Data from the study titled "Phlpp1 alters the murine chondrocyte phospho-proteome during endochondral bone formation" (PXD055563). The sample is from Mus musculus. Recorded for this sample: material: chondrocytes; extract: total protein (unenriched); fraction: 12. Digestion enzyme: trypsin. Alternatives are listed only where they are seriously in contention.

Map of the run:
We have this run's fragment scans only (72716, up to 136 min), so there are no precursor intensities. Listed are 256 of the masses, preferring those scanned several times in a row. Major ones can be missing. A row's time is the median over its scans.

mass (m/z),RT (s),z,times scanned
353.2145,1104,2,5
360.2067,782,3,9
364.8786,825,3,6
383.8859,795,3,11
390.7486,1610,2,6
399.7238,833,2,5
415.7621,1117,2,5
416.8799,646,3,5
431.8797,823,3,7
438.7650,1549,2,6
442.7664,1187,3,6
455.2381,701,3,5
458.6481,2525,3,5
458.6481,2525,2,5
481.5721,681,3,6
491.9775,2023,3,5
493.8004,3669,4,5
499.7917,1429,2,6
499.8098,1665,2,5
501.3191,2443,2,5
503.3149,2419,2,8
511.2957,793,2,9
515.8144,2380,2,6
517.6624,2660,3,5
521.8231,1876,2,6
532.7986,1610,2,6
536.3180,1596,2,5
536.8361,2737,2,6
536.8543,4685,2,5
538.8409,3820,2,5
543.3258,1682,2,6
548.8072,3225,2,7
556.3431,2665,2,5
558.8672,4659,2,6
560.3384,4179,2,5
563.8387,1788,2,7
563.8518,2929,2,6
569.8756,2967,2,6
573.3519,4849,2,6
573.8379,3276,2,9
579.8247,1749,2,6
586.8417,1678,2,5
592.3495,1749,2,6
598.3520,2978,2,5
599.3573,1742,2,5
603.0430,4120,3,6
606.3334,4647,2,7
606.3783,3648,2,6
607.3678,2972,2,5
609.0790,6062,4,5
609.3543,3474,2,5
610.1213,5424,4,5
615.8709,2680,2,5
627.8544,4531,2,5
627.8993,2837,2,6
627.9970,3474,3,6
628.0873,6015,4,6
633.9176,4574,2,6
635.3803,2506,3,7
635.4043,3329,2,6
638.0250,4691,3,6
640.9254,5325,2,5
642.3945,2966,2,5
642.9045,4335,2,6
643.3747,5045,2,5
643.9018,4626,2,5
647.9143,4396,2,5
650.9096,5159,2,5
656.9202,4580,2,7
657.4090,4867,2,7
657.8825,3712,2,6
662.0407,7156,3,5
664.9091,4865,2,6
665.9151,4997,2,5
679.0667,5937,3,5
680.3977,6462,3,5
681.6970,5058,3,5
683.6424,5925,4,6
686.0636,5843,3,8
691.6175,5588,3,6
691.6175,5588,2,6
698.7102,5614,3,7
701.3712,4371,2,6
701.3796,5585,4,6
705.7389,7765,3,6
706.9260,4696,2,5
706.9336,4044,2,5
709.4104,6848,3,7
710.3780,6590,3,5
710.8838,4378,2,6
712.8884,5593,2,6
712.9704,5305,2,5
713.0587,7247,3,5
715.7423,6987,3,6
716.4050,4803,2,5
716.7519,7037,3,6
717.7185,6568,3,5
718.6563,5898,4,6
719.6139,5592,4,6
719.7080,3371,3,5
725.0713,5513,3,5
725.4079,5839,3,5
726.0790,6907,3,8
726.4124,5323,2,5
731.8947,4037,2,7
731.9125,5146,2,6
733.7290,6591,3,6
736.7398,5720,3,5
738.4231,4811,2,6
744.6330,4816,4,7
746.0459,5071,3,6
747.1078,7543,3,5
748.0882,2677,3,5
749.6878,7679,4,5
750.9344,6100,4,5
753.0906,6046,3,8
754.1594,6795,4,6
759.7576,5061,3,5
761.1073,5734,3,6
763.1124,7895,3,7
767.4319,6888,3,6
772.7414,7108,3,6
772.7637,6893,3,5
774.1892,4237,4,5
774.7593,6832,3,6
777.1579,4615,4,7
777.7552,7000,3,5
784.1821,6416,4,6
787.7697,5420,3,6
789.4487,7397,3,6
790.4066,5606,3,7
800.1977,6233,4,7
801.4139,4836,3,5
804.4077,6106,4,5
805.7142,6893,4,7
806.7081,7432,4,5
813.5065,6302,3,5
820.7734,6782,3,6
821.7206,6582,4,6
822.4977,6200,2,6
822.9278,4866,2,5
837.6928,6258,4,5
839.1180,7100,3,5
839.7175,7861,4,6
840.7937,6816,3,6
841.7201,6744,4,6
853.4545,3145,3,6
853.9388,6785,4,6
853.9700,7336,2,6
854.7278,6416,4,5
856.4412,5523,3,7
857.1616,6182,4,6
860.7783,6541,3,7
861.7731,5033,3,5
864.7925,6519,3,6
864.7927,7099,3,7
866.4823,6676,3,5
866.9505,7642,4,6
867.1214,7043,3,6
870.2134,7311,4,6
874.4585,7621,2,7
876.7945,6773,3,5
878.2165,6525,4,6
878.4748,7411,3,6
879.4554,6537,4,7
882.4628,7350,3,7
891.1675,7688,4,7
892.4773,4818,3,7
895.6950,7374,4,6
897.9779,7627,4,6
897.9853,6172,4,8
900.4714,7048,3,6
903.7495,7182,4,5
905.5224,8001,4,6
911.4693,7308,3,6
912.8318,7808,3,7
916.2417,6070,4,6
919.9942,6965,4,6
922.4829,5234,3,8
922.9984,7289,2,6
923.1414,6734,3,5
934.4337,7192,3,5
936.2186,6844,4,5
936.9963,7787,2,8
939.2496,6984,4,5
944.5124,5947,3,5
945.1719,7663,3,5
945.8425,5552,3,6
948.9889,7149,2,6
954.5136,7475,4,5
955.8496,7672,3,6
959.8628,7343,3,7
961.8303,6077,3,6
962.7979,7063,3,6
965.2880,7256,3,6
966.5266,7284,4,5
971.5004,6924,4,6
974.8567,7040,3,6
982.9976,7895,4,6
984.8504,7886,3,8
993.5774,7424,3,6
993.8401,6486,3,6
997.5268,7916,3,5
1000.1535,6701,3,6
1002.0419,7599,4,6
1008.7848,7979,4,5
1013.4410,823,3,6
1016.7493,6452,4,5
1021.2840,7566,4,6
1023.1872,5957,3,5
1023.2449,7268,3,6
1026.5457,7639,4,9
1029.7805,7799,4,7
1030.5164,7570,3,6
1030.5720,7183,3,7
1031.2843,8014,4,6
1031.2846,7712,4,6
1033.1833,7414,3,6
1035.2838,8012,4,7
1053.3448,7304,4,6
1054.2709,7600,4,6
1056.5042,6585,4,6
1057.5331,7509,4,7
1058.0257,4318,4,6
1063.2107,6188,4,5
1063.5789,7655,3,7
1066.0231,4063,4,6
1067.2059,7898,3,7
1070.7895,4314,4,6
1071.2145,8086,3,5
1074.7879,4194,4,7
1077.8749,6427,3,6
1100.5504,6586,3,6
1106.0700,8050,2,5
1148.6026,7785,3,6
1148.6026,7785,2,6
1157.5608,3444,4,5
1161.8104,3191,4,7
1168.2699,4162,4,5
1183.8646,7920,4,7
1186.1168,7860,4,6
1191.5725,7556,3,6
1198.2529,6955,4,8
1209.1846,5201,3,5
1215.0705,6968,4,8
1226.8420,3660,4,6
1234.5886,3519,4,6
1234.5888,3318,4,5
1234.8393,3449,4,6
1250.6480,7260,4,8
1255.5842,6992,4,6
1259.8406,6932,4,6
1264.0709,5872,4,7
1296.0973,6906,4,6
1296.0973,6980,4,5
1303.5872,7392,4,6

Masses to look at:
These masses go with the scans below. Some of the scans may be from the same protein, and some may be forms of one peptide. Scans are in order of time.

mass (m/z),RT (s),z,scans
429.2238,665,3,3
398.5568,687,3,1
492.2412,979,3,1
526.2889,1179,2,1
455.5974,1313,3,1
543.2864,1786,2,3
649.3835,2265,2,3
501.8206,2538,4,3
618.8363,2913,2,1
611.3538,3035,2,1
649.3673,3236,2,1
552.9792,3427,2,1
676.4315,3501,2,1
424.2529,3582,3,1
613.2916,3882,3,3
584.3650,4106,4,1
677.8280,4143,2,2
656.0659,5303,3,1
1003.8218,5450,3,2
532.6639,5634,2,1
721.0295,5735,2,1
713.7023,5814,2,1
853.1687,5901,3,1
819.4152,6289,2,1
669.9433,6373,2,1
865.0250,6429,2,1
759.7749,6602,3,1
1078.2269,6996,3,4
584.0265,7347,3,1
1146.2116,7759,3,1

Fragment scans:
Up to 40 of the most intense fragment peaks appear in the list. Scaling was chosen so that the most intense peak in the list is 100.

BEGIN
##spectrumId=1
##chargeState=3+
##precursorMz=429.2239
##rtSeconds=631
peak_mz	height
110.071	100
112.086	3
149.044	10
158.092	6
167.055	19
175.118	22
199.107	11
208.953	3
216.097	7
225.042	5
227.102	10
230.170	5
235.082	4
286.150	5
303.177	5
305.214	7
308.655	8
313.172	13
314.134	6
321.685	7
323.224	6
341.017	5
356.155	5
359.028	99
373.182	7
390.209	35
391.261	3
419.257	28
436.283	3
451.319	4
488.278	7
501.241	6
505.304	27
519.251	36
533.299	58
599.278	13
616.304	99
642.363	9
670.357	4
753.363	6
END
Best candidate: (+304.21)-NNHPESQR
Certainty: confident, 99%
Not ruled out: n/a
From: CD109 antigen (Cd109, Q8R422)
Peaks accounted for: 110.071 imm. H | 112.086 imm. R-NH3 | 158.092 y1-NH3+ | 175.118 y1+ | 199.107 int(PE-CO) | 216.097 int(SQ) | 227.102 int(PE) | 286.150 y2-NH3+ | 303.177 y2+ | 305.214 cleaved tag | 308.655 y5++ | 314.134 int(PES) | 373.182 y3-NH3+ | 390.209 y3+ | 391.261 a1+ | 419.257 b1+ | 501.241 y4-H2O+ | 505.304 a2+ | 519.251 y4+ | 533.299 b2+ | 599.278 y5-NH3+ | 616.304 y5+ | 642.363 a3+ | 670.357 b3+ | 753.363 y6+

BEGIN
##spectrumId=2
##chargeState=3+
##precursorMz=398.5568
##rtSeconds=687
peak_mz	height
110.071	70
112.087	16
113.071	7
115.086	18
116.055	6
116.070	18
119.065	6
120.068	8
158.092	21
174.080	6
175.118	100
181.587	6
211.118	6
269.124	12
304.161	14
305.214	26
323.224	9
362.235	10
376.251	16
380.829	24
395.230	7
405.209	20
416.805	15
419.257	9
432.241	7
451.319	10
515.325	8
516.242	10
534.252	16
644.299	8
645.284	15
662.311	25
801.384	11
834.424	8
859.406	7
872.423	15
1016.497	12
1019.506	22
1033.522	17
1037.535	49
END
Best candidate: (+304.21)-ARQETER
Certainty: confident, 99%
Not ruled out: n/a
From: Nuclear migration protein nudC (Nudc, O35685)
Peaks accounted for: 112.087 imm. R-NH3 | 158.092 y1-NH3+ | 175.118 y1+ | 304.161 y2+ | 305.214 cleaved tag | 376.251 b1+ | 395.230 b4++ | 405.209 y3+ | 515.325 b2-NH3+ | 516.242 y4-H2O+ | 534.252 y4+ | 644.299 y5-H2O+ | 645.284 y5-NH3+ | 662.311 y5+ | 801.384 y6-NH3+

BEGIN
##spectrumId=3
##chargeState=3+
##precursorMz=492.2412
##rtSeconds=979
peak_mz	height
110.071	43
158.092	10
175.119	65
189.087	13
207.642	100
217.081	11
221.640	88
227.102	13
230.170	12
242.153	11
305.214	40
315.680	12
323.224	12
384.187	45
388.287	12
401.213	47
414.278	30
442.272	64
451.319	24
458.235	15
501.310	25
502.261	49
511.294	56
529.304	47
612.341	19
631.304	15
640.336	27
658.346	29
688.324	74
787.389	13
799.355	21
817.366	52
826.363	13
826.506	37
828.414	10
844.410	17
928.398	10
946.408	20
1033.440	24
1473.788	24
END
Best candidate: (+304.21)-HSEEGETPER
Certainty: confident, 99%
Not ruled out: n/a
From: Histone-lysine N-methyltransferase 2B (Kmt2b, O08550)
Peaks accounted for: 110.071 imm. H | 158.092 y1-NH3+ | 175.119 y1+ | 189.087 int(SE-CO) | 217.081 int(SE) | 221.640 b1++ | 227.102 int(PE) | 305.214 cleaved tag | 384.187 y3-NH3+ | 401.213 y3+ | 414.278 a1+ | 442.272 b1+ | 501.310 a2+ | 502.261 y4+ | 511.294 b2-H2O+ | 529.304 b2+ | 631.304 y5+ | 640.336 b3-H2O+ | 658.346 b3+ | 688.324 y6+ | 787.389 b4+ | 799.355 y7-H2O+ | 817.366 y7+ | 844.410 b5+ | 928.398 y8-H2O+ | 946.408 y8+ | 1033.440 y9+

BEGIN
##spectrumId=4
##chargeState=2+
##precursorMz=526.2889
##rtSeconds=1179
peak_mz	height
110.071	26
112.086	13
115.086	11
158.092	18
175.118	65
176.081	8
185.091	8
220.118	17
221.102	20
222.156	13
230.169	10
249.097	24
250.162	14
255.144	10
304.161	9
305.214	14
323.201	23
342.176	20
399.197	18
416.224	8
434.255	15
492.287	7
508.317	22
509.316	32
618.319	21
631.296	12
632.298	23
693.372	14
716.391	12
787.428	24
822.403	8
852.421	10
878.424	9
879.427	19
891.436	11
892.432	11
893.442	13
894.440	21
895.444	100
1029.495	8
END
Best candidate: unknown

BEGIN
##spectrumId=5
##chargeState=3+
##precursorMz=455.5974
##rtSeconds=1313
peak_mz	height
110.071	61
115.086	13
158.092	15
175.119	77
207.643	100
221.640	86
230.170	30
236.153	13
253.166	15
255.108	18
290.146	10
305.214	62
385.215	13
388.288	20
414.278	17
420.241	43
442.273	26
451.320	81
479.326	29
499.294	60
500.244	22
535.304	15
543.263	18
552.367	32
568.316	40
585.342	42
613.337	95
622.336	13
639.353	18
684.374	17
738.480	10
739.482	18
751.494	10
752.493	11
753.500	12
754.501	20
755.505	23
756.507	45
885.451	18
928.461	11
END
Best candidate: (+304.21)-HGNAETK(+304.21)
Certainty: confident, 99%
Not ruled out: n/a
From: Ribosome quality control complex subunit TCF25 (Tcf25, Q8R3L2)
Peaks accounted for: 110.071 imm. H | 221.640 b1++ | 305.214 cleaved tag | 414.278 a1+ | 442.273 b1+ | 451.320 y1+ | 499.294 b2+ | 552.367 y2+ | 585.342 a3+ | 613.337 b3+ | 684.374 b4+

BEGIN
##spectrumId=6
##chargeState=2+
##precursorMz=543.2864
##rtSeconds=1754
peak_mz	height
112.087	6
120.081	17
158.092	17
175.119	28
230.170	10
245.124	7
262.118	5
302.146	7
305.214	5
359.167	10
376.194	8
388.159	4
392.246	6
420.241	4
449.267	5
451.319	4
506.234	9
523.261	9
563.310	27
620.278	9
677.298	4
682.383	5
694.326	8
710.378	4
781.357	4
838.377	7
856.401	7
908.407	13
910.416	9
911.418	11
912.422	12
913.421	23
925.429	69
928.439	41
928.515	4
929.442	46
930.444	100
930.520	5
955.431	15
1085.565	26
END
Best candidate: (+304.21)-SGNFGGSR
Certainty: confident, 99%
Not ruled out: n/a
From: Heterogeneous nuclear ribonucleoproteins A2/B1 (Hnrnpa2b1, O88569)
Peaks accounted for: 112.087 imm. R-NH3 | 120.081 imm. F | 158.092 y1-NH3+ | 175.119 y1+ | 245.124 y2-NH3+ | 262.118 int(FGG) | 302.146 y3-NH3+ | 305.214 cleaved tag | 359.167 y4-NH3+ | 376.194 y4+ | 392.246 b1+ | 449.267 b2+ | 506.234 y5-NH3+ | 523.261 y5+ | 563.310 b3+ | 620.278 y6-NH3+ | 677.298 y7-NH3+ | 682.383 a4+ | 694.326 y7+ | 710.378 b4+ | 1085.565 precursor+

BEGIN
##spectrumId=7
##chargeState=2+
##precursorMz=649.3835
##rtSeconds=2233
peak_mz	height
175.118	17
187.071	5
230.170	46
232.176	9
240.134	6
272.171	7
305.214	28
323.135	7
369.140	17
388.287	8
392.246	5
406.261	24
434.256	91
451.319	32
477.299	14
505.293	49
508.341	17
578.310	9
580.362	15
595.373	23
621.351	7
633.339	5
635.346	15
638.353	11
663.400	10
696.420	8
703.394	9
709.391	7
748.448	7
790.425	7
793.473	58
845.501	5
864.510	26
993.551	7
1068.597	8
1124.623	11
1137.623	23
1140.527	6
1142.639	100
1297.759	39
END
Best candidate: (+304.21)-EAPTSGK(+304.21)
Certainty: confident, 99%
Not ruled out: n/a
From: Protein KRI1 homolog (Kri1, Q8VDQ9)
Peaks accounted for: 305.214 cleaved tag | 406.261 a1+ | 434.256 b1+ | 451.319 y1+ | 477.299 a2+ | 505.293 b2+ | 508.341 y2+ | 595.373 y3+ | 696.420 y4+ | 703.394 b4+ | 790.425 b5+ | 793.473 y5+ | 864.510 y6+ | 1297.759 precursor+

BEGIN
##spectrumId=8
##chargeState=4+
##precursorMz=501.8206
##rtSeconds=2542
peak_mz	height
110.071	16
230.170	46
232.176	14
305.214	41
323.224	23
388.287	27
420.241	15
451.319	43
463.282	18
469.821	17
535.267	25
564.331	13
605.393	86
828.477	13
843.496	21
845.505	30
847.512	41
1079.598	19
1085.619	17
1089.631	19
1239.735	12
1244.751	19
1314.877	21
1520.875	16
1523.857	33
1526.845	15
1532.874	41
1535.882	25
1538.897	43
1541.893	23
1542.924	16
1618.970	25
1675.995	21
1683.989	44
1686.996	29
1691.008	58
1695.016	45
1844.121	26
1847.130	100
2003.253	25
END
Best candidate: (+304.21)-DDK(+304.21)K(+304.21)PGK(+304.21)
Certainty: fairly confident, 90%
Not ruled out: n/a
From: Forkhead box protein C1 (Foxc1, Q61572) (or a close relative)
Peaks accounted for: 305.214 cleaved tag | 420.241 b1+ | 451.319 y1+ | 535.267 b2+ | 605.393 y3+

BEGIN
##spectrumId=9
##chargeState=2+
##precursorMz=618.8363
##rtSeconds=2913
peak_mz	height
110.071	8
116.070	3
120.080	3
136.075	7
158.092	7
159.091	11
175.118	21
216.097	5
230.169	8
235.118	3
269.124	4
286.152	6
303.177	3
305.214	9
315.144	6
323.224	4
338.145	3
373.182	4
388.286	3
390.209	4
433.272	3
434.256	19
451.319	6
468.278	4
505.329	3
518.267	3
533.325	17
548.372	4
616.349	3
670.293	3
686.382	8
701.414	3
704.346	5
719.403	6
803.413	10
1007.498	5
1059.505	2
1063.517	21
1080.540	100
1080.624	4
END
Best candidate: (+304.21)-EVWQSQR
Certainty: confident, 99%
Not ruled out: n/a
From: Aftiphilin (Aftph, Q80WT5)
Peaks accounted for: 158.092 y1-NH3+ | 159.091 imm. W | 175.118 y1+ | 286.152 y2-NH3+ | 303.177 y2+ | 305.214 cleaved tag | 373.182 y3-NH3+ | 390.209 y3+ | 434.256 b1+ | 505.329 a2+ | 518.267 y4+ | 533.325 b2+ | 704.346 y5+ | 719.403 b3+ | 803.413 y6+

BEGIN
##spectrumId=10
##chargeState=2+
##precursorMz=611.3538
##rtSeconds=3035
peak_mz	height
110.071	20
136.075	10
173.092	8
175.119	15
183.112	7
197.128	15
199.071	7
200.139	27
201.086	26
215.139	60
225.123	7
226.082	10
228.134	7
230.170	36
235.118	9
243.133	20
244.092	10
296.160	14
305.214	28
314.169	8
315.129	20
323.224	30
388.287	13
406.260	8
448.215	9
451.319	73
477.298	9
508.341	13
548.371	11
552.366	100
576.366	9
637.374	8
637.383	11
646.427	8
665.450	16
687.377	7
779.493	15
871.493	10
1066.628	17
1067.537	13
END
Best candidate: EIAENITK(+304.21)
Certainty: confident, 99%
Not ruled out: n/a
From: Arginine--tRNA ligase, cytoplasmic (Rars1, Q9D0I9)
Peaks accounted for: 173.092 int(AE-CO) | 200.139 int(NI-CO) | 201.086 int(AE) | 215.139 a2+ | 225.123 b2-H2O+ | 226.082 int(EN-H2O) | 228.134 int(NI) | 243.133 b2+ | 244.092 int(EN) | 296.160 b3-H2O+ | 305.214 cleaved tag | 314.169 b3+ | 315.129 int(AEN) | 451.319 y1+ | 552.366 y2+ | 665.450 y3+ | 779.493 y4+

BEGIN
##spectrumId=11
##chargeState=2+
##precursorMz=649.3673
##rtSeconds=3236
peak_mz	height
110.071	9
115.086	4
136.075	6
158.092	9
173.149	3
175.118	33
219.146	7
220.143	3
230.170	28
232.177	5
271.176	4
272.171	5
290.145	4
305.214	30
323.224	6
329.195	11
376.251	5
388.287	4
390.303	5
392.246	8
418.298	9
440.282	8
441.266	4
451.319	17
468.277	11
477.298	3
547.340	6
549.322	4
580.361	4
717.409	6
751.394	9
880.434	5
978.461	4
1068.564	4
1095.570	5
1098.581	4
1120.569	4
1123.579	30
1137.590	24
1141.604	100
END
Best candidate: (+304.21)-LETSTSSLR
Certainty: fairly confident, 90%
Not ruled out: n/a
From: Aftiphilin (Aftph, Q80WT5)
Peaks accounted for: 158.092 y1-NH3+ | 175.118 y1+ | 271.176 y2-NH3+ | 305.214 cleaved tag | 390.303 a1+ | 418.298 b1+ | 547.340 b2+ | 717.409 b4-H2O+ | 751.394 y7+ | 880.434 y8+

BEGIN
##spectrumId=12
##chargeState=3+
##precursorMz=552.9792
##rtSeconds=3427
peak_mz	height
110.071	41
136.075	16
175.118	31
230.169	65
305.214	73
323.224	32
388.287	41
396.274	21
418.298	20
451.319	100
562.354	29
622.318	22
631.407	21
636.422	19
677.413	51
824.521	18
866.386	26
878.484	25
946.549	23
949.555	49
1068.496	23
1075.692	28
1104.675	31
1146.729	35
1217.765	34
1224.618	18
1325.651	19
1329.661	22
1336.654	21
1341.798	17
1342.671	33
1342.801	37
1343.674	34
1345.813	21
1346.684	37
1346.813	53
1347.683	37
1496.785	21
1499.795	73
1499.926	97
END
Best candidate: (+304.21)-MADEDALRK(+304.21)
Certainty: fairly confident, 90%
Not ruled out: n/a
From: E3 ubiquitin-protein ligase BRE1A (Rnf20, Q5DTM8)
Peaks accounted for: 305.214 cleaved tag | 396.274 y4++ | 451.319 y1+ | 622.318 b3+ | 866.386 b5+

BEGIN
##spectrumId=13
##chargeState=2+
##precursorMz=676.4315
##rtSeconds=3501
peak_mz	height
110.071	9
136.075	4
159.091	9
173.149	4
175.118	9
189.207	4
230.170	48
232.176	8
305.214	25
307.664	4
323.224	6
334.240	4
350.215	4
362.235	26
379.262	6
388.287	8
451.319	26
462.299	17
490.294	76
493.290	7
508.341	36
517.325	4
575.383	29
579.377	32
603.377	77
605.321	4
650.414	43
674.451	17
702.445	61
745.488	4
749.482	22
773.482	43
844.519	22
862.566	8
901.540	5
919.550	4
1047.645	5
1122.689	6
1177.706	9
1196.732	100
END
Best candidate: (+304.21)-GQLVAAGK(+304.21)
Certainty: confident, 99%
Not ruled out: n/a
From: CD109 antigen (Cd109, Q8R422)
Peaks accounted for: 305.214 cleaved tag | 334.240 a1+ | 362.235 b1+ | 451.319 y1+ | 462.299 a2+ | 490.294 b2+ | 508.341 y2+ | 575.383 a3+ | 579.377 y3+ | 603.377 b3+ | 650.414 y4+ | 674.451 a4+ | 702.445 b4+ | 745.488 a5+ | 749.482 y5+ | 773.482 b5+ | 844.519 b6+ | 862.566 y6+ | 901.540 b7+

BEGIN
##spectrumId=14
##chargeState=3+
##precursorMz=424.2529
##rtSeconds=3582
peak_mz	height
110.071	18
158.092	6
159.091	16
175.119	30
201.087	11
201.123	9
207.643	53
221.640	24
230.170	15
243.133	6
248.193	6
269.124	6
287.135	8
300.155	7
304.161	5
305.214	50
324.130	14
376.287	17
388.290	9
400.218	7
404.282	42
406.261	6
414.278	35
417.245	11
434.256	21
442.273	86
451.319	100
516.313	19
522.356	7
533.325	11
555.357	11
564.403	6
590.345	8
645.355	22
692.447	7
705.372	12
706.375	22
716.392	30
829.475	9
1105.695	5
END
Best candidate: (+304.21)-HLAEVLER
Certainty: confident, 99%
Not ruled out: n/a
From: E3 ubiquitin-protein ligase BRE1A (Rnf20, Q5DTM8)
Peaks accounted for: 110.071 imm. H | 158.092 y1-NH3+ | 175.119 y1+ | 201.087 int(AE) | 221.640 b1++ | 243.133 int(LE) | 287.135 y2-NH3+ | 300.155 int(AEV) | 304.161 y2+ | 305.214 cleaved tag | 400.218 y3-NH3+ | 414.278 a1+ | 417.245 y3+ | 442.273 b1+ | 516.313 y4+ | 555.357 b2+ | 645.355 y5+ | 716.392 y6+ | 829.475 y7+

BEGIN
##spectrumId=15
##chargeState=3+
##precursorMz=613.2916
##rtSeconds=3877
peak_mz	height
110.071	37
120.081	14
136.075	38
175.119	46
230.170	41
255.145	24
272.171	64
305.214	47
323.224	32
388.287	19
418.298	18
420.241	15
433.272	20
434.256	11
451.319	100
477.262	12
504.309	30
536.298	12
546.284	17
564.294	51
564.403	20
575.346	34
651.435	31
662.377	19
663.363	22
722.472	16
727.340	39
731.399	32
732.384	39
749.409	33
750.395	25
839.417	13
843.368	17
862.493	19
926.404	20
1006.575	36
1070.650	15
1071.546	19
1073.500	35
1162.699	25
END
Best candidate: (+304.21)-DGSVSVM(+15.99)DYYEPR
Certainty: confident, 99%
Not ruled out: n/a
From: CD109 antigen (Cd109, Q8R422)
Peaks accounted for: 136.075 imm. Y | 175.119 y1+ | 255.145 y2-NH3+ | 272.171 y2+ | 305.214 cleaved tag | 420.241 b1+ | 477.262 b2+ | 536.298 a3+ | 546.284 b3-H2O+ | 564.294 b3+ | 663.363 b4+ | 727.340 y5+ | 732.384 b5-H2O+ | 750.395 b5+

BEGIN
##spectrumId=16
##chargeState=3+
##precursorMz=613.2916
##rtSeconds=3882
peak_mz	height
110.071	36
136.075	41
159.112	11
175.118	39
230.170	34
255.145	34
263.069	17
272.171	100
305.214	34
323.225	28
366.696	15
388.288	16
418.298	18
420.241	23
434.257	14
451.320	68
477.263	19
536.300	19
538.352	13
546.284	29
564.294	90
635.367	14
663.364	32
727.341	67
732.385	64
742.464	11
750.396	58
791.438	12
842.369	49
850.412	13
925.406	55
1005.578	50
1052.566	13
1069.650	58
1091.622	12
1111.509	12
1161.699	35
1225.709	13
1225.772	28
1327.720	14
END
Same precursor as scan 15 and at about the same time. Recurring here: that scan's b1+, b2+, b3+, b4+, b5+, y1+, y2+ and y5+.
Best candidate: (+304.21)-DGSVSVM(+15.99)DYYEPR
Certainty: confident, 99%
Not ruled out: n/a
From: CD109 antigen (Cd109, Q8R422)
Peaks accounted for: 136.075 imm. Y | 175.118 y1+ | 255.145 y2-NH3+ | 263.069 int(M(+15.99)D) | 272.171 y2+ | 305.214 cleaved tag | 420.241 b1+ | 477.263 b2+ | 536.300 a3+ | 546.284 b3-H2O+ | 564.294 b3+ | 635.367 a4+ | 663.364 b4+ | 727.341 y5+ | 732.385 b5-H2O+ | 750.396 b5+ | 842.369 y6+ | 925.406 y7-CH4SO+ | 1111.509 y9-CH4SO+

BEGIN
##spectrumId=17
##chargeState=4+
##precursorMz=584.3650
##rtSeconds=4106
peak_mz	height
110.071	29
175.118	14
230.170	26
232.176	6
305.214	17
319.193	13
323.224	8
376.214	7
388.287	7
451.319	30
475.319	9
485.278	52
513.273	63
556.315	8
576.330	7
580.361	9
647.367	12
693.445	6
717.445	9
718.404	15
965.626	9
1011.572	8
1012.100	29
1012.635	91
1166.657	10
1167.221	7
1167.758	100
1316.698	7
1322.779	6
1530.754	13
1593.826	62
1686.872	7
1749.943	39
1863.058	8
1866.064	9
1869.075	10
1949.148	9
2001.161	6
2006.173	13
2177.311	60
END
Best candidate: (+304.21)-LK(+304.21)DLEDK(+304.21)EK(+304.21)
Certainty: fairly confident, 90%
Not ruled out: n/a
From: E3 ubiquitin-protein ligase BRE1A (Rnf20, Q5DTM8)
Peaks accounted for: 305.214 cleaved tag | 451.319 y1+ | 580.361 y2+ | 965.626 b3+ | 1322.779 b6+

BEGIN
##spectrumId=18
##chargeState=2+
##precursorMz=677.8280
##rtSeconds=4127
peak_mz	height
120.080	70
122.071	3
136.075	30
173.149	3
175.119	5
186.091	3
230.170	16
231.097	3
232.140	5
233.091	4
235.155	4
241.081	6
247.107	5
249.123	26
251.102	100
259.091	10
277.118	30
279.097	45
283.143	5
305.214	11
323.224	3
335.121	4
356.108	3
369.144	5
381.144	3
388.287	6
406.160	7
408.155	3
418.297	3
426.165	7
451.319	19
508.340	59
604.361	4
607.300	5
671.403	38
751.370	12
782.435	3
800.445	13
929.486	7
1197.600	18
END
Best candidate: DYFEEYGK(+304.21)
Certainty: confident, 99%
Not ruled out: n/a
From: Heterogeneous nuclear ribonucleoproteins A2/B1 (Hnrnpa2b1, O88569)
Peaks accounted for: 120.080 imm. F | 136.075 imm. Y | 231.097 int(EE-CO) | 241.081 int(EE-H2O) | 249.123 int(FE-CO) | 251.102 a2+ | 259.091 int(EE) | 277.118 int(FE) | 279.097 b2+ | 305.214 cleaved tag | 406.160 int(FEE) | 408.155 b3-H2O+ | 426.165 b3+ | 451.319 y1+ | 508.340 y2+ | 671.403 y3+ | 782.435 y4-H2O+ | 800.445 y4+ | 929.486 y5+

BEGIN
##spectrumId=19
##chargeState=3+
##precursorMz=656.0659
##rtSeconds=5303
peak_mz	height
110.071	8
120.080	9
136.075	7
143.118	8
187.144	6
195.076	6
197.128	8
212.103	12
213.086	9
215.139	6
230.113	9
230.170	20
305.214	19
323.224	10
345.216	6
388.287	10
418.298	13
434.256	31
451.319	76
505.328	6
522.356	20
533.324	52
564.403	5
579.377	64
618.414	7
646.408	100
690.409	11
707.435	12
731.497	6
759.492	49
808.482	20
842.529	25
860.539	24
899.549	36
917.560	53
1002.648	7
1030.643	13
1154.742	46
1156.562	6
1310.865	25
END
Best candidate: (+304.21)-TLVLEGLEK(+304.21)AER
Certainty: fairly confident, 90%
Not ruled out: n/a
From: von Willebrand factor A domain-containing protein 8 (Vwa8, Q8CC88)
Peaks accounted for: 305.214 cleaved tag | 618.414 b3+ | 731.497 b4+ | 842.529 b5-H2O+ | 860.539 b5+ | 899.549 b6-H2O+ | 917.560 b6+ | 1002.648 a7+ | 1030.643 b7+

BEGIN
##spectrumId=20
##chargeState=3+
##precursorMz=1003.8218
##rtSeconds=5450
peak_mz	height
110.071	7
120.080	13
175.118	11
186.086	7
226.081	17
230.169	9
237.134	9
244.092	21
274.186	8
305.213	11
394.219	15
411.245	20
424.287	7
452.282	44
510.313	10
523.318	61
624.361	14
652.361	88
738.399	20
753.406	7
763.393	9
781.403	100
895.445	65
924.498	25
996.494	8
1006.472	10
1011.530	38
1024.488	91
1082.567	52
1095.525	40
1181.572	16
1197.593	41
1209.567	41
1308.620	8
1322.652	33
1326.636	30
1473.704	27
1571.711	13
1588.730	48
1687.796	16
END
Best candidate: (+304.21)-FAEENEANLVDFEDASSVNNVHVR
Certainty: confident, 99%
Not ruled out: n/a
From: CD109 antigen (Cd109, Q8R422)
Peaks accounted for: 110.071 imm. H | 120.080 imm. F | 175.118 y1+ | 186.086 int(AN) | 226.081 int(EN-H2O) | 237.134 int(VH) | 244.092 int(EN) | 274.186 y2+ | 305.213 cleaved tag | 394.219 y3-NH3+ | 411.245 y3+ | 424.287 a1+ | 452.282 b1+ | 510.313 y4+ | 523.318 b2+ | 624.361 y5+ | 652.361 b3+ | 738.399 y6+ | 753.406 a4+ | 763.393 b4-H2O+ | 781.403 b4+ | 895.445 b5+ | 924.498 y8+ | 996.494 a6+ | 1006.472 b6-H2O+ | 1011.530 y9+ | 1024.488 b6+ | 1082.567 y10+ | 1095.525 b7+ | 1181.572 a8+ | 1197.593 y11+ | 1209.567 b8+ | 1308.620 y12-H2O+ | 1322.652 b9+ | 1326.636 y12+ | 1473.704 y13+ | 1571.711 y14-NH3+ | 1588.730 y14+ | 1687.796 y15+

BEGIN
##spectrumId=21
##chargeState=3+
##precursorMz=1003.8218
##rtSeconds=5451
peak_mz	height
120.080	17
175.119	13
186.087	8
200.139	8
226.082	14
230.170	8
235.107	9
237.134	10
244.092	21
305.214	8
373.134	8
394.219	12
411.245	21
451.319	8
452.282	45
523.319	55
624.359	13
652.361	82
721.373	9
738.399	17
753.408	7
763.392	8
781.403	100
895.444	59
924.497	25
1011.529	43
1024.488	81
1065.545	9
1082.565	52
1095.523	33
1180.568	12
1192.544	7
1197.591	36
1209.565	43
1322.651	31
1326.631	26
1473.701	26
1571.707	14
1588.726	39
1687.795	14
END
Same precursor as scan 20 and at about the same time. The peaks in common include scan 20's y8+, y9+, y10+, y11+, y12+, y13+, y14+ and y15+.
Best candidate: (+304.21)-FAEENEANLVDFEDASSVNNVHVR
Certainty: confident, 99%
Not ruled out: n/a
From: CD109 antigen (Cd109, Q8R422)
Peaks accounted for: 120.080 imm. F | 175.119 y1+ | 186.087 int(AN) | 226.082 int(EN-H2O) | 237.134 int(VH) | 244.092 int(EN) | 305.214 cleaved tag | 373.134 int(EEN) | 394.219 y3-NH3+ | 411.245 y3+ | 452.282 b1+ | 523.319 b2+ | 624.359 y5+ | 652.361 b3+ | 721.373 y6-NH3+ | 738.399 y6+ | 753.408 a4+ | 763.392 b4-H2O+ | 781.403 b4+ | 895.444 b5+ | 924.497 y8+ | 1011.529 y9+ | 1024.488 b6+ | 1065.545 y10-NH3+ | 1082.565 y10+ | 1095.523 b7+ | 1180.568 y11-NH3+ | 1192.544 b8-NH3+ | 1197.591 y11+ | 1209.565 b8+ | 1322.651 b9+ | 1326.631 y12+ | 1473.701 y13+ | 1571.707 y14-NH3+ | 1588.726 y14+ | 1687.795 y15+

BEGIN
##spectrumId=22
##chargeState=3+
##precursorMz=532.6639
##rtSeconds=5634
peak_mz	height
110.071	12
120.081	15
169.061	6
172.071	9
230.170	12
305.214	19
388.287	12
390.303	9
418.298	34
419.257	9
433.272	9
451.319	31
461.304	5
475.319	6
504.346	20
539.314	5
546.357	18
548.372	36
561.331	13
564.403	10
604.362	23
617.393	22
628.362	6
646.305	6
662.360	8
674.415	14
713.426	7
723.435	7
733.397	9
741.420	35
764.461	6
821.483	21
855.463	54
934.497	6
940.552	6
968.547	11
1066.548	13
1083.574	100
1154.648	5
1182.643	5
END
Best candidate: (+304.21)-LQAFGLNPK(+304.21)
Certainty: confident, 99%
Not ruled out: n/a
From: Protein KRI1 homolog (Kri1, Q8VDQ9)
Peaks accounted for: 120.081 imm. F | 305.214 cleaved tag | 390.303 a1+ | 418.298 b1+ | 451.319 y1+ | 546.357 b2+ | 548.372 y2+ | 617.393 b3+ | 764.461 b4+ | 821.483 b5+

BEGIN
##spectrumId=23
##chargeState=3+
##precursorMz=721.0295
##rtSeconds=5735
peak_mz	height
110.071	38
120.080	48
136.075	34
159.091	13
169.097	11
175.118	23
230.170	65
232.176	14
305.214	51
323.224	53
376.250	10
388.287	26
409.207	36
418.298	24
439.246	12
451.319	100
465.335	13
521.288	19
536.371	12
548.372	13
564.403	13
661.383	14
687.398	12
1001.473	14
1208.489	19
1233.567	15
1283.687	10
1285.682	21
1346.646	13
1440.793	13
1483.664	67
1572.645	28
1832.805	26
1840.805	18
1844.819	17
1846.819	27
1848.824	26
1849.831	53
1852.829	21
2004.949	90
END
Best candidate: (+304.21)-TDFFIGGEEGMAEK(+304.21) with a sodium ion in place of a proton (+21.982 Da); the site is not settled
Certainty: tentative, 40%
Not ruled out: another sequence or form (tentative, 60%)
From: Nuclear migration protein nudC (Nudc, O35685), if the peptide is right
Peaks accounted for: 120.080 imm. F | 305.214 cleaved tag | 451.319 y1+ | 521.288 b2+ | 1233.567 y9+ | 1346.646 y10+

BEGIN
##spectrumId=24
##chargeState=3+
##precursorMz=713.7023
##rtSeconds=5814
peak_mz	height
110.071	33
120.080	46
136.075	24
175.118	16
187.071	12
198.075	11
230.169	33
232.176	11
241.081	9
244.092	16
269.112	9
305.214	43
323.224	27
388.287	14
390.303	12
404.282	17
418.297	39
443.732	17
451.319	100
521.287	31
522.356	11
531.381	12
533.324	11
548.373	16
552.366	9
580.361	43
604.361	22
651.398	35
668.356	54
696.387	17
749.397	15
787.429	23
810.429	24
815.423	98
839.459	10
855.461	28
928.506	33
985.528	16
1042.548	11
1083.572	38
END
Best candidate: (+304.21)-TDFFIGGEEGMAEK(+304.21)
Certainty: confident, 99%
Not ruled out: n/a
From: Nuclear migration protein nudC (Nudc, O35685)
Peaks accounted for: 120.080 imm. F | 187.071 int(GE) | 244.092 int(GGE) | 305.214 cleaved tag | 451.319 y1+ | 521.287 b2+ | 580.361 y2+ | 651.398 y3+ | 668.356 b3+ | 787.429 a4+ | 815.423 b4+ | 839.459 y5+ | 928.506 b5+ | 985.528 b6+ | 1042.548 b7+

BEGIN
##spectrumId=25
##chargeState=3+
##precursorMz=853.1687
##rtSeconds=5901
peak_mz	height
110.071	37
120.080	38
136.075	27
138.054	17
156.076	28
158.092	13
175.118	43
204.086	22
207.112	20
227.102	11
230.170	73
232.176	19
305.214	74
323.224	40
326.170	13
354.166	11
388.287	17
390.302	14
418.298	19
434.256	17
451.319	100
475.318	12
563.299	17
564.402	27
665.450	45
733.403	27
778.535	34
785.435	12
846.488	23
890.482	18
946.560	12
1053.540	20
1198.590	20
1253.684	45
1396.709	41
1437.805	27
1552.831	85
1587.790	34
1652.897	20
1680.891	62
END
Best candidate: (+304.21)-EEK(+304.21)EELADQVLTLK(+304.21)
Certainty: confident, 99%
Not ruled out: n/a
From: E3 ubiquitin-protein ligase BRE1A (Rnf20, Q5DTM8)
Peaks accounted for: 305.214 cleaved tag | 434.256 b1+ | 451.319 y1+ | 563.299 b2+ | 564.402 y2+ | 665.450 y3+ | 778.535 y4+ | 890.482 b10++ | 1253.684 b5+ | 1437.805 b7+ | 1552.831 b8+ | 1652.897 a9+ | 1680.891 b9+

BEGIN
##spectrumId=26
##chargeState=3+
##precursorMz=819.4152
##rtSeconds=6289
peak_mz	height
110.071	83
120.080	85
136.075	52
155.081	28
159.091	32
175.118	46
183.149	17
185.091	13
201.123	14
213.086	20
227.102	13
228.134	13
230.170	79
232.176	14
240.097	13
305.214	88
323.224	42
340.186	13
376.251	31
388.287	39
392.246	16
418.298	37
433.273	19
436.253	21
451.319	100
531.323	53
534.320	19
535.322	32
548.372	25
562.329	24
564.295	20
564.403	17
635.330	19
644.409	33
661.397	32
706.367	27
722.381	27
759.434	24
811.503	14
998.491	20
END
Best candidate: (+304.21)-QTMGFEVPGLTSEEN(+0.98)GLSVR
Certainty: leaning, 70%
Not ruled out: another sequence or form (doubtful, 30%)
From: HBS1-like protein (Hbs1l, Q69ZS7), if the peptide is right
Peaks accounted for: 120.080 imm. F | 175.118 y1+ | 305.214 cleaved tag | 433.273 b1+ | 531.323 y5+ | 534.320 b2+ | 722.381 b4+ | 998.491 b6+

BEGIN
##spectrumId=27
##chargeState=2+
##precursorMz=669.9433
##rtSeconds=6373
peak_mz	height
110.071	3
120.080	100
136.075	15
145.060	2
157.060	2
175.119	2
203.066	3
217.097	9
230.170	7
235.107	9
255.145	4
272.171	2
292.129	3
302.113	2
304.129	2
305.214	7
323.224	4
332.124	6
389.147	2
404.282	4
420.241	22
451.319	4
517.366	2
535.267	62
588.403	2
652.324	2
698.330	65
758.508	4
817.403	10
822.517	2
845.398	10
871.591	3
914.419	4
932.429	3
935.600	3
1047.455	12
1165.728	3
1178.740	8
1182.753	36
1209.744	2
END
Best candidate: (+304.21)-VIALGLPVPR
Certainty: fairly confident, 90%
Not ruled out: n/a
From: von Willebrand factor A domain-containing protein 8 (Vwa8, Q8CC88)
Peaks accounted for: 175.119 y1+ | 255.145 y2-NH3+ | 272.171 y2+ | 305.214 cleaved tag | 404.282 b1+ | 517.366 b2+ | 588.403 b3+ | 758.508 b5+ | 822.517 y8+ | 871.591 b6+ | 935.600 y9+

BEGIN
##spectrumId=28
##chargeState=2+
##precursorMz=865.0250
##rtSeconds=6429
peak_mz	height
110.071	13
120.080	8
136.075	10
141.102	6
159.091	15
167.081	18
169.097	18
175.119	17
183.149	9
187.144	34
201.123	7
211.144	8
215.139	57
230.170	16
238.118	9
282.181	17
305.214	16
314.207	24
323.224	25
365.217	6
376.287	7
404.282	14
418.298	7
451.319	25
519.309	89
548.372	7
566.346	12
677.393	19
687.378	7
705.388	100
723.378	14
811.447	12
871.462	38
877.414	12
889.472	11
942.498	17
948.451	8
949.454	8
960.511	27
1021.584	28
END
Best candidate: TLVLPALPLSSADK(+304.21)
Certainty: fairly confident, 85%
Not ruled out: another sequence or form (doubtful, 15%)
From: CD109 antigen (Cd109, Q8R422)
Peaks accounted for: 187.144 a2+ | 215.139 b2+ | 282.181 int(LPA) | 305.214 cleaved tag | 314.207 b3+ | 451.319 y1+ | 566.346 y2+ | 811.447 y5+ | 1021.584 y7+

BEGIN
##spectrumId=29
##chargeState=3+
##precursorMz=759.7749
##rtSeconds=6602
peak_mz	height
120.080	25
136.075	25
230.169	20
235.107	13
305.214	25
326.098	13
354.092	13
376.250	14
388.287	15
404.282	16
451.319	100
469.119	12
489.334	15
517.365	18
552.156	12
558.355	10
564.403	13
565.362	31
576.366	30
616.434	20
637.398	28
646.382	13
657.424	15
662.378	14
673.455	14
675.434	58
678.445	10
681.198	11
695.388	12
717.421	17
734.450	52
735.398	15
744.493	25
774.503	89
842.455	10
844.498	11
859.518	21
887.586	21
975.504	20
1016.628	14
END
Best candidate: (+304.21)-ALSVVLEQDGVQPWK(+304.21)
Certainty: confident, 99%
Not ruled out: n/a
From: HBS1-like protein (Hbs1l, Q69ZS7)
Peaks accounted for: 305.214 cleaved tag | 376.250 b1+ | 451.319 y1+ | 489.334 b2+ | 558.355 b3-H2O+ | 576.366 b3+ | 637.398 y2+ | 657.424 b4-H2O+ | 675.434 b4+ | 717.421 y3-NH3+ | 734.450 y3+ | 774.503 b5+ | 844.498 y4-H2O+ | 887.586 b6+ | 1016.628 b7+

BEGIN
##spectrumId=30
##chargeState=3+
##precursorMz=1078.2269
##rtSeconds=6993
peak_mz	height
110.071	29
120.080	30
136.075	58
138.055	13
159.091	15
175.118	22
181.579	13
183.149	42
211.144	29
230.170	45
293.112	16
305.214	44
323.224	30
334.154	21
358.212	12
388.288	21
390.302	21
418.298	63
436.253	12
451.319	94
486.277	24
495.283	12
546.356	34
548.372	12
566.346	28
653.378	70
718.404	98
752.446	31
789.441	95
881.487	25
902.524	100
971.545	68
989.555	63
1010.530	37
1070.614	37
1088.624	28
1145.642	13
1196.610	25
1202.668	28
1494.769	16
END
Best candidate: (+304.21)-LQGDALSVGGYEANPIFWEEVSDK(+304.21)
Certainty: confident, 99%
Not ruled out: n/a
From: Sarcosine dehydrogenase, mitochondrial (Sardh, Q99LB7)
Peaks accounted for: 120.080 imm. F | 136.075 imm. Y | 159.091 imm. W | 183.149 int(PI-CO) | 211.144 int(PI) | 293.112 int(YE) | 305.214 cleaved tag | 334.154 int(FW) | 358.212 int(PIF) | 390.302 a1+ | 418.298 b1+ | 451.319 y1+ | 546.356 b2+ | 566.346 y2+ | 653.378 y3+ | 718.404 b4+ | 752.446 y4+ | 789.441 b5+ | 881.487 y5+ | 902.524 b6+ | 971.545 b7-H2O+ | 989.555 b7+ | 1010.530 y6+ | 1070.614 b8-H2O+ | 1088.624 b8+ | 1145.642 b9+ | 1196.610 y7+ | 1202.668 b10+ | 1494.769 b12+

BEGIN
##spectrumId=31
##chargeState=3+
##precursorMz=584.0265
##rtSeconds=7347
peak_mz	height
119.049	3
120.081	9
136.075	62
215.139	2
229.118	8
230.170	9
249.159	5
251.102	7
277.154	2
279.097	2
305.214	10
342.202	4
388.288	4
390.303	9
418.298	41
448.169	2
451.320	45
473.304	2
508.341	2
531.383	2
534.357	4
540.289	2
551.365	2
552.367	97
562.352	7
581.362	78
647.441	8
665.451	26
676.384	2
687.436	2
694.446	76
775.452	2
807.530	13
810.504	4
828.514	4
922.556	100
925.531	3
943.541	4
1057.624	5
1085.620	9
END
Best candidate: (+304.21)-IYILDYLTK(+304.21)
Certainty: confident, 99%
Not ruled out: n/a
From: CD109 antigen (Cd109, Q8R422)
Peaks accounted for: 136.075 imm. Y | 215.139 int(LT) | 229.118 int(LD) | 249.159 int(YI-CO) | 251.102 int(DY-CO) | 277.154 int(YI) | 279.097 int(DY) | 305.214 cleaved tag | 342.202 int(ILD) | 390.303 a1+ | 418.298 b1+ | 451.320 y1+ | 534.357 y2-H2O+ | 552.367 y2+ | 581.362 b2+ | 647.441 y3-H2O+ | 665.451 y3+ | 694.446 b3+ | 807.530 b4+ | 810.504 y4-H2O+ | 828.514 y4+ | 922.556 b5+ | 925.531 y5-H2O+ | 943.541 y5+ | 1057.624 a6+ | 1085.620 b6+

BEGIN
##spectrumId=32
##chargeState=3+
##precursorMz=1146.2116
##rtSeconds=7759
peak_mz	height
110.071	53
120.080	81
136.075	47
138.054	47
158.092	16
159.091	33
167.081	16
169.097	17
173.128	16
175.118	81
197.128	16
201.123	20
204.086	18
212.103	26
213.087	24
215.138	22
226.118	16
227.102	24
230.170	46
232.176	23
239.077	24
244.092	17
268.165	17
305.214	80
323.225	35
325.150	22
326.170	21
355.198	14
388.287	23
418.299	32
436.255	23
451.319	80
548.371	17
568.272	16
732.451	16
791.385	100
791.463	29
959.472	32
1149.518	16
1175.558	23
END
Best candidate: (+304.21)-GDGQEPAFSFLATLASSSSEEMESQLQER isolated at M+1
Certainty: tentative, 60%
Not ruled out: another sequence or form (tentative, 40%)
From: E3 ubiquitin-protein ligase BRE1A (Rnf20, Q5DTM8), if the peptide is right
Peaks accounted for: 120.080 imm. F | 158.092 y1-NH3+ | 175.118 y1+ | 305.214 cleaved tag | 791.385 b5+ | 959.472 b7+ | 1149.518 y9+ | 1175.558 b9-H2O+

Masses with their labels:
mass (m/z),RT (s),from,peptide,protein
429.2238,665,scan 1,(+304.21)-NNHPESQR,Cd109
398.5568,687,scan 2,(+304.21)-ARQETER,Nudc
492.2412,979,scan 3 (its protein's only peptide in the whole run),(+304.21)-HSEEGETPER,Kmt2b (rests on one peptide)
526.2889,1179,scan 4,unassigned,-
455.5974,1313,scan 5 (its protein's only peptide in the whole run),(+304.21)-HGNAETK(+304.21),Tcf25 (rests on one peptide)
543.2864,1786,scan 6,(+304.21)-SGNFGGSR,Hnrnpa2b1
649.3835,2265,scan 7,(+304.21)-EAPTSGK(+304.21),Kri1
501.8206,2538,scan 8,(+304.21)-DDK(+304.21)K(+304.21)PGK(+304.21),Foxc1 (or a close relative)
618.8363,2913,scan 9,(+304.21)-EVWQSQR,Aftph
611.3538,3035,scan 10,EIAENITK(+304.21),Rars1
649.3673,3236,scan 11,(+304.21)-LETSTSSLR,Aftph
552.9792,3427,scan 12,(+304.21)-MADEDALRK(+304.21),Rnf20
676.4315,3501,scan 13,(+304.21)-GQLVAAGK(+304.21),Cd109
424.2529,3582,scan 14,(+304.21)-HLAEVLER,Rnf20
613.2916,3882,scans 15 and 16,(+304.21)-DGSVSVM(+15.99)DYYEPR,Cd109
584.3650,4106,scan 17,(+304.21)-LK(+304.21)DLEDK(+304.21)EK(+304.21),Rnf20
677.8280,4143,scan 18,DYFEEYGK(+304.21),Hnrnpa2b1
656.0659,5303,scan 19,(+304.21)-TLVLEGLEK(+304.21)AER,Vwa8
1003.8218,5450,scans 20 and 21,(+304.21)-FAEENEANLVDFEDASSVNNVHVR,Cd109
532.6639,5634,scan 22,(+304.21)-LQAFGLNPK(+304.21),Kri1
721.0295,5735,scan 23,(+304.21)-TDFFIGGEEGMAEK(+304.21) + a sodium ion in place of a proton (+21.982 Da) (site open) (only a guess),"Nudc, if the peptide is right"
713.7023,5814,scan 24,(+304.21)-TDFFIGGEEGMAEK(+304.21),Nudc
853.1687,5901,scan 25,(+304.21)-EEK(+304.21)EELADQVLTLK(+304.21),Rnf20
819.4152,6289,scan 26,(+304.21)-QTMGFEVPGLTSEEN(+0.98)GLSVR (uncertain),"Hbs1l, if the peptide is right"
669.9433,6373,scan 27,(+304.21)-VIALGLPVPR,Vwa8
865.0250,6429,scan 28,TLVLPALPLSSADK(+304.21),Cd109
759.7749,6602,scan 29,(+304.21)-ALSVVLEQDGVQPWK(+304.21),Hbs1l
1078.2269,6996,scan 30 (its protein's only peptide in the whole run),(+304.21)-LQGDALSVGGYEANPIFWEEVSDK(+304.21),Sardh (rests on one peptide)
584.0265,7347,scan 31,(+304.21)-IYILDYLTK(+304.21),Cd109
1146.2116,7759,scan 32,(+304.21)-GDGQEPAFSFLATLASSSSEEMESQLQER isolated at M+1 (uncertain),"Rnf20, if the peptide is right"

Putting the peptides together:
- Scans 1, 13, 15, 16, 20, 21, 28 and 31: 6 peptides of CD109 antigen (Cd109, Q8R422). These scans cover residues 86-99, 403-410, 506-513, 666-689, 935-943 and 1376-1388 of its 1442 residues.
- Scans 2 and 24: 2 peptides of Nuclear migration protein nudC (Nudc, O35685). These scans cover residues 40-53 and 75-81 of its 332 residues. Scan 23 may belong here too.
- Scans 6 and 18: 2 peptides of Heterogeneous nuclear ribonucleoproteins A2/B1 (Hnrnpa2b1, O88569). These scans cover residues 130-137 and 318-325 of its 353 residues.
- Scans 7 and 22: 2 peptides of Protein KRI1 homolog (Kri1, Q8VDQ9). These scans cover residues 471-477 and 678-686 of its 704 residues.
- Scans 9 and 11: 2 peptides of Aftiphilin (Aftph, Q80WT5). These scans cover residues 597-603 and 855-863 of its 931 residues.
- Scans 12, 14, 17 and 25: 4 peptides of E3 ubiquitin-protein ligase BRE1A (Rnf20, Q5DTM8). These scans cover residues 291-298, 679-687, 693-701 and 777-790 of its 973 residues. Scan 32 may belong here too.
- Scans 19 and 27: 2 peptides of von Willebrand factor A domain-containing protein 8 (Vwa8, Q8CC88). These scans cover residues 171-182 and 237-246 of its 1905 residues.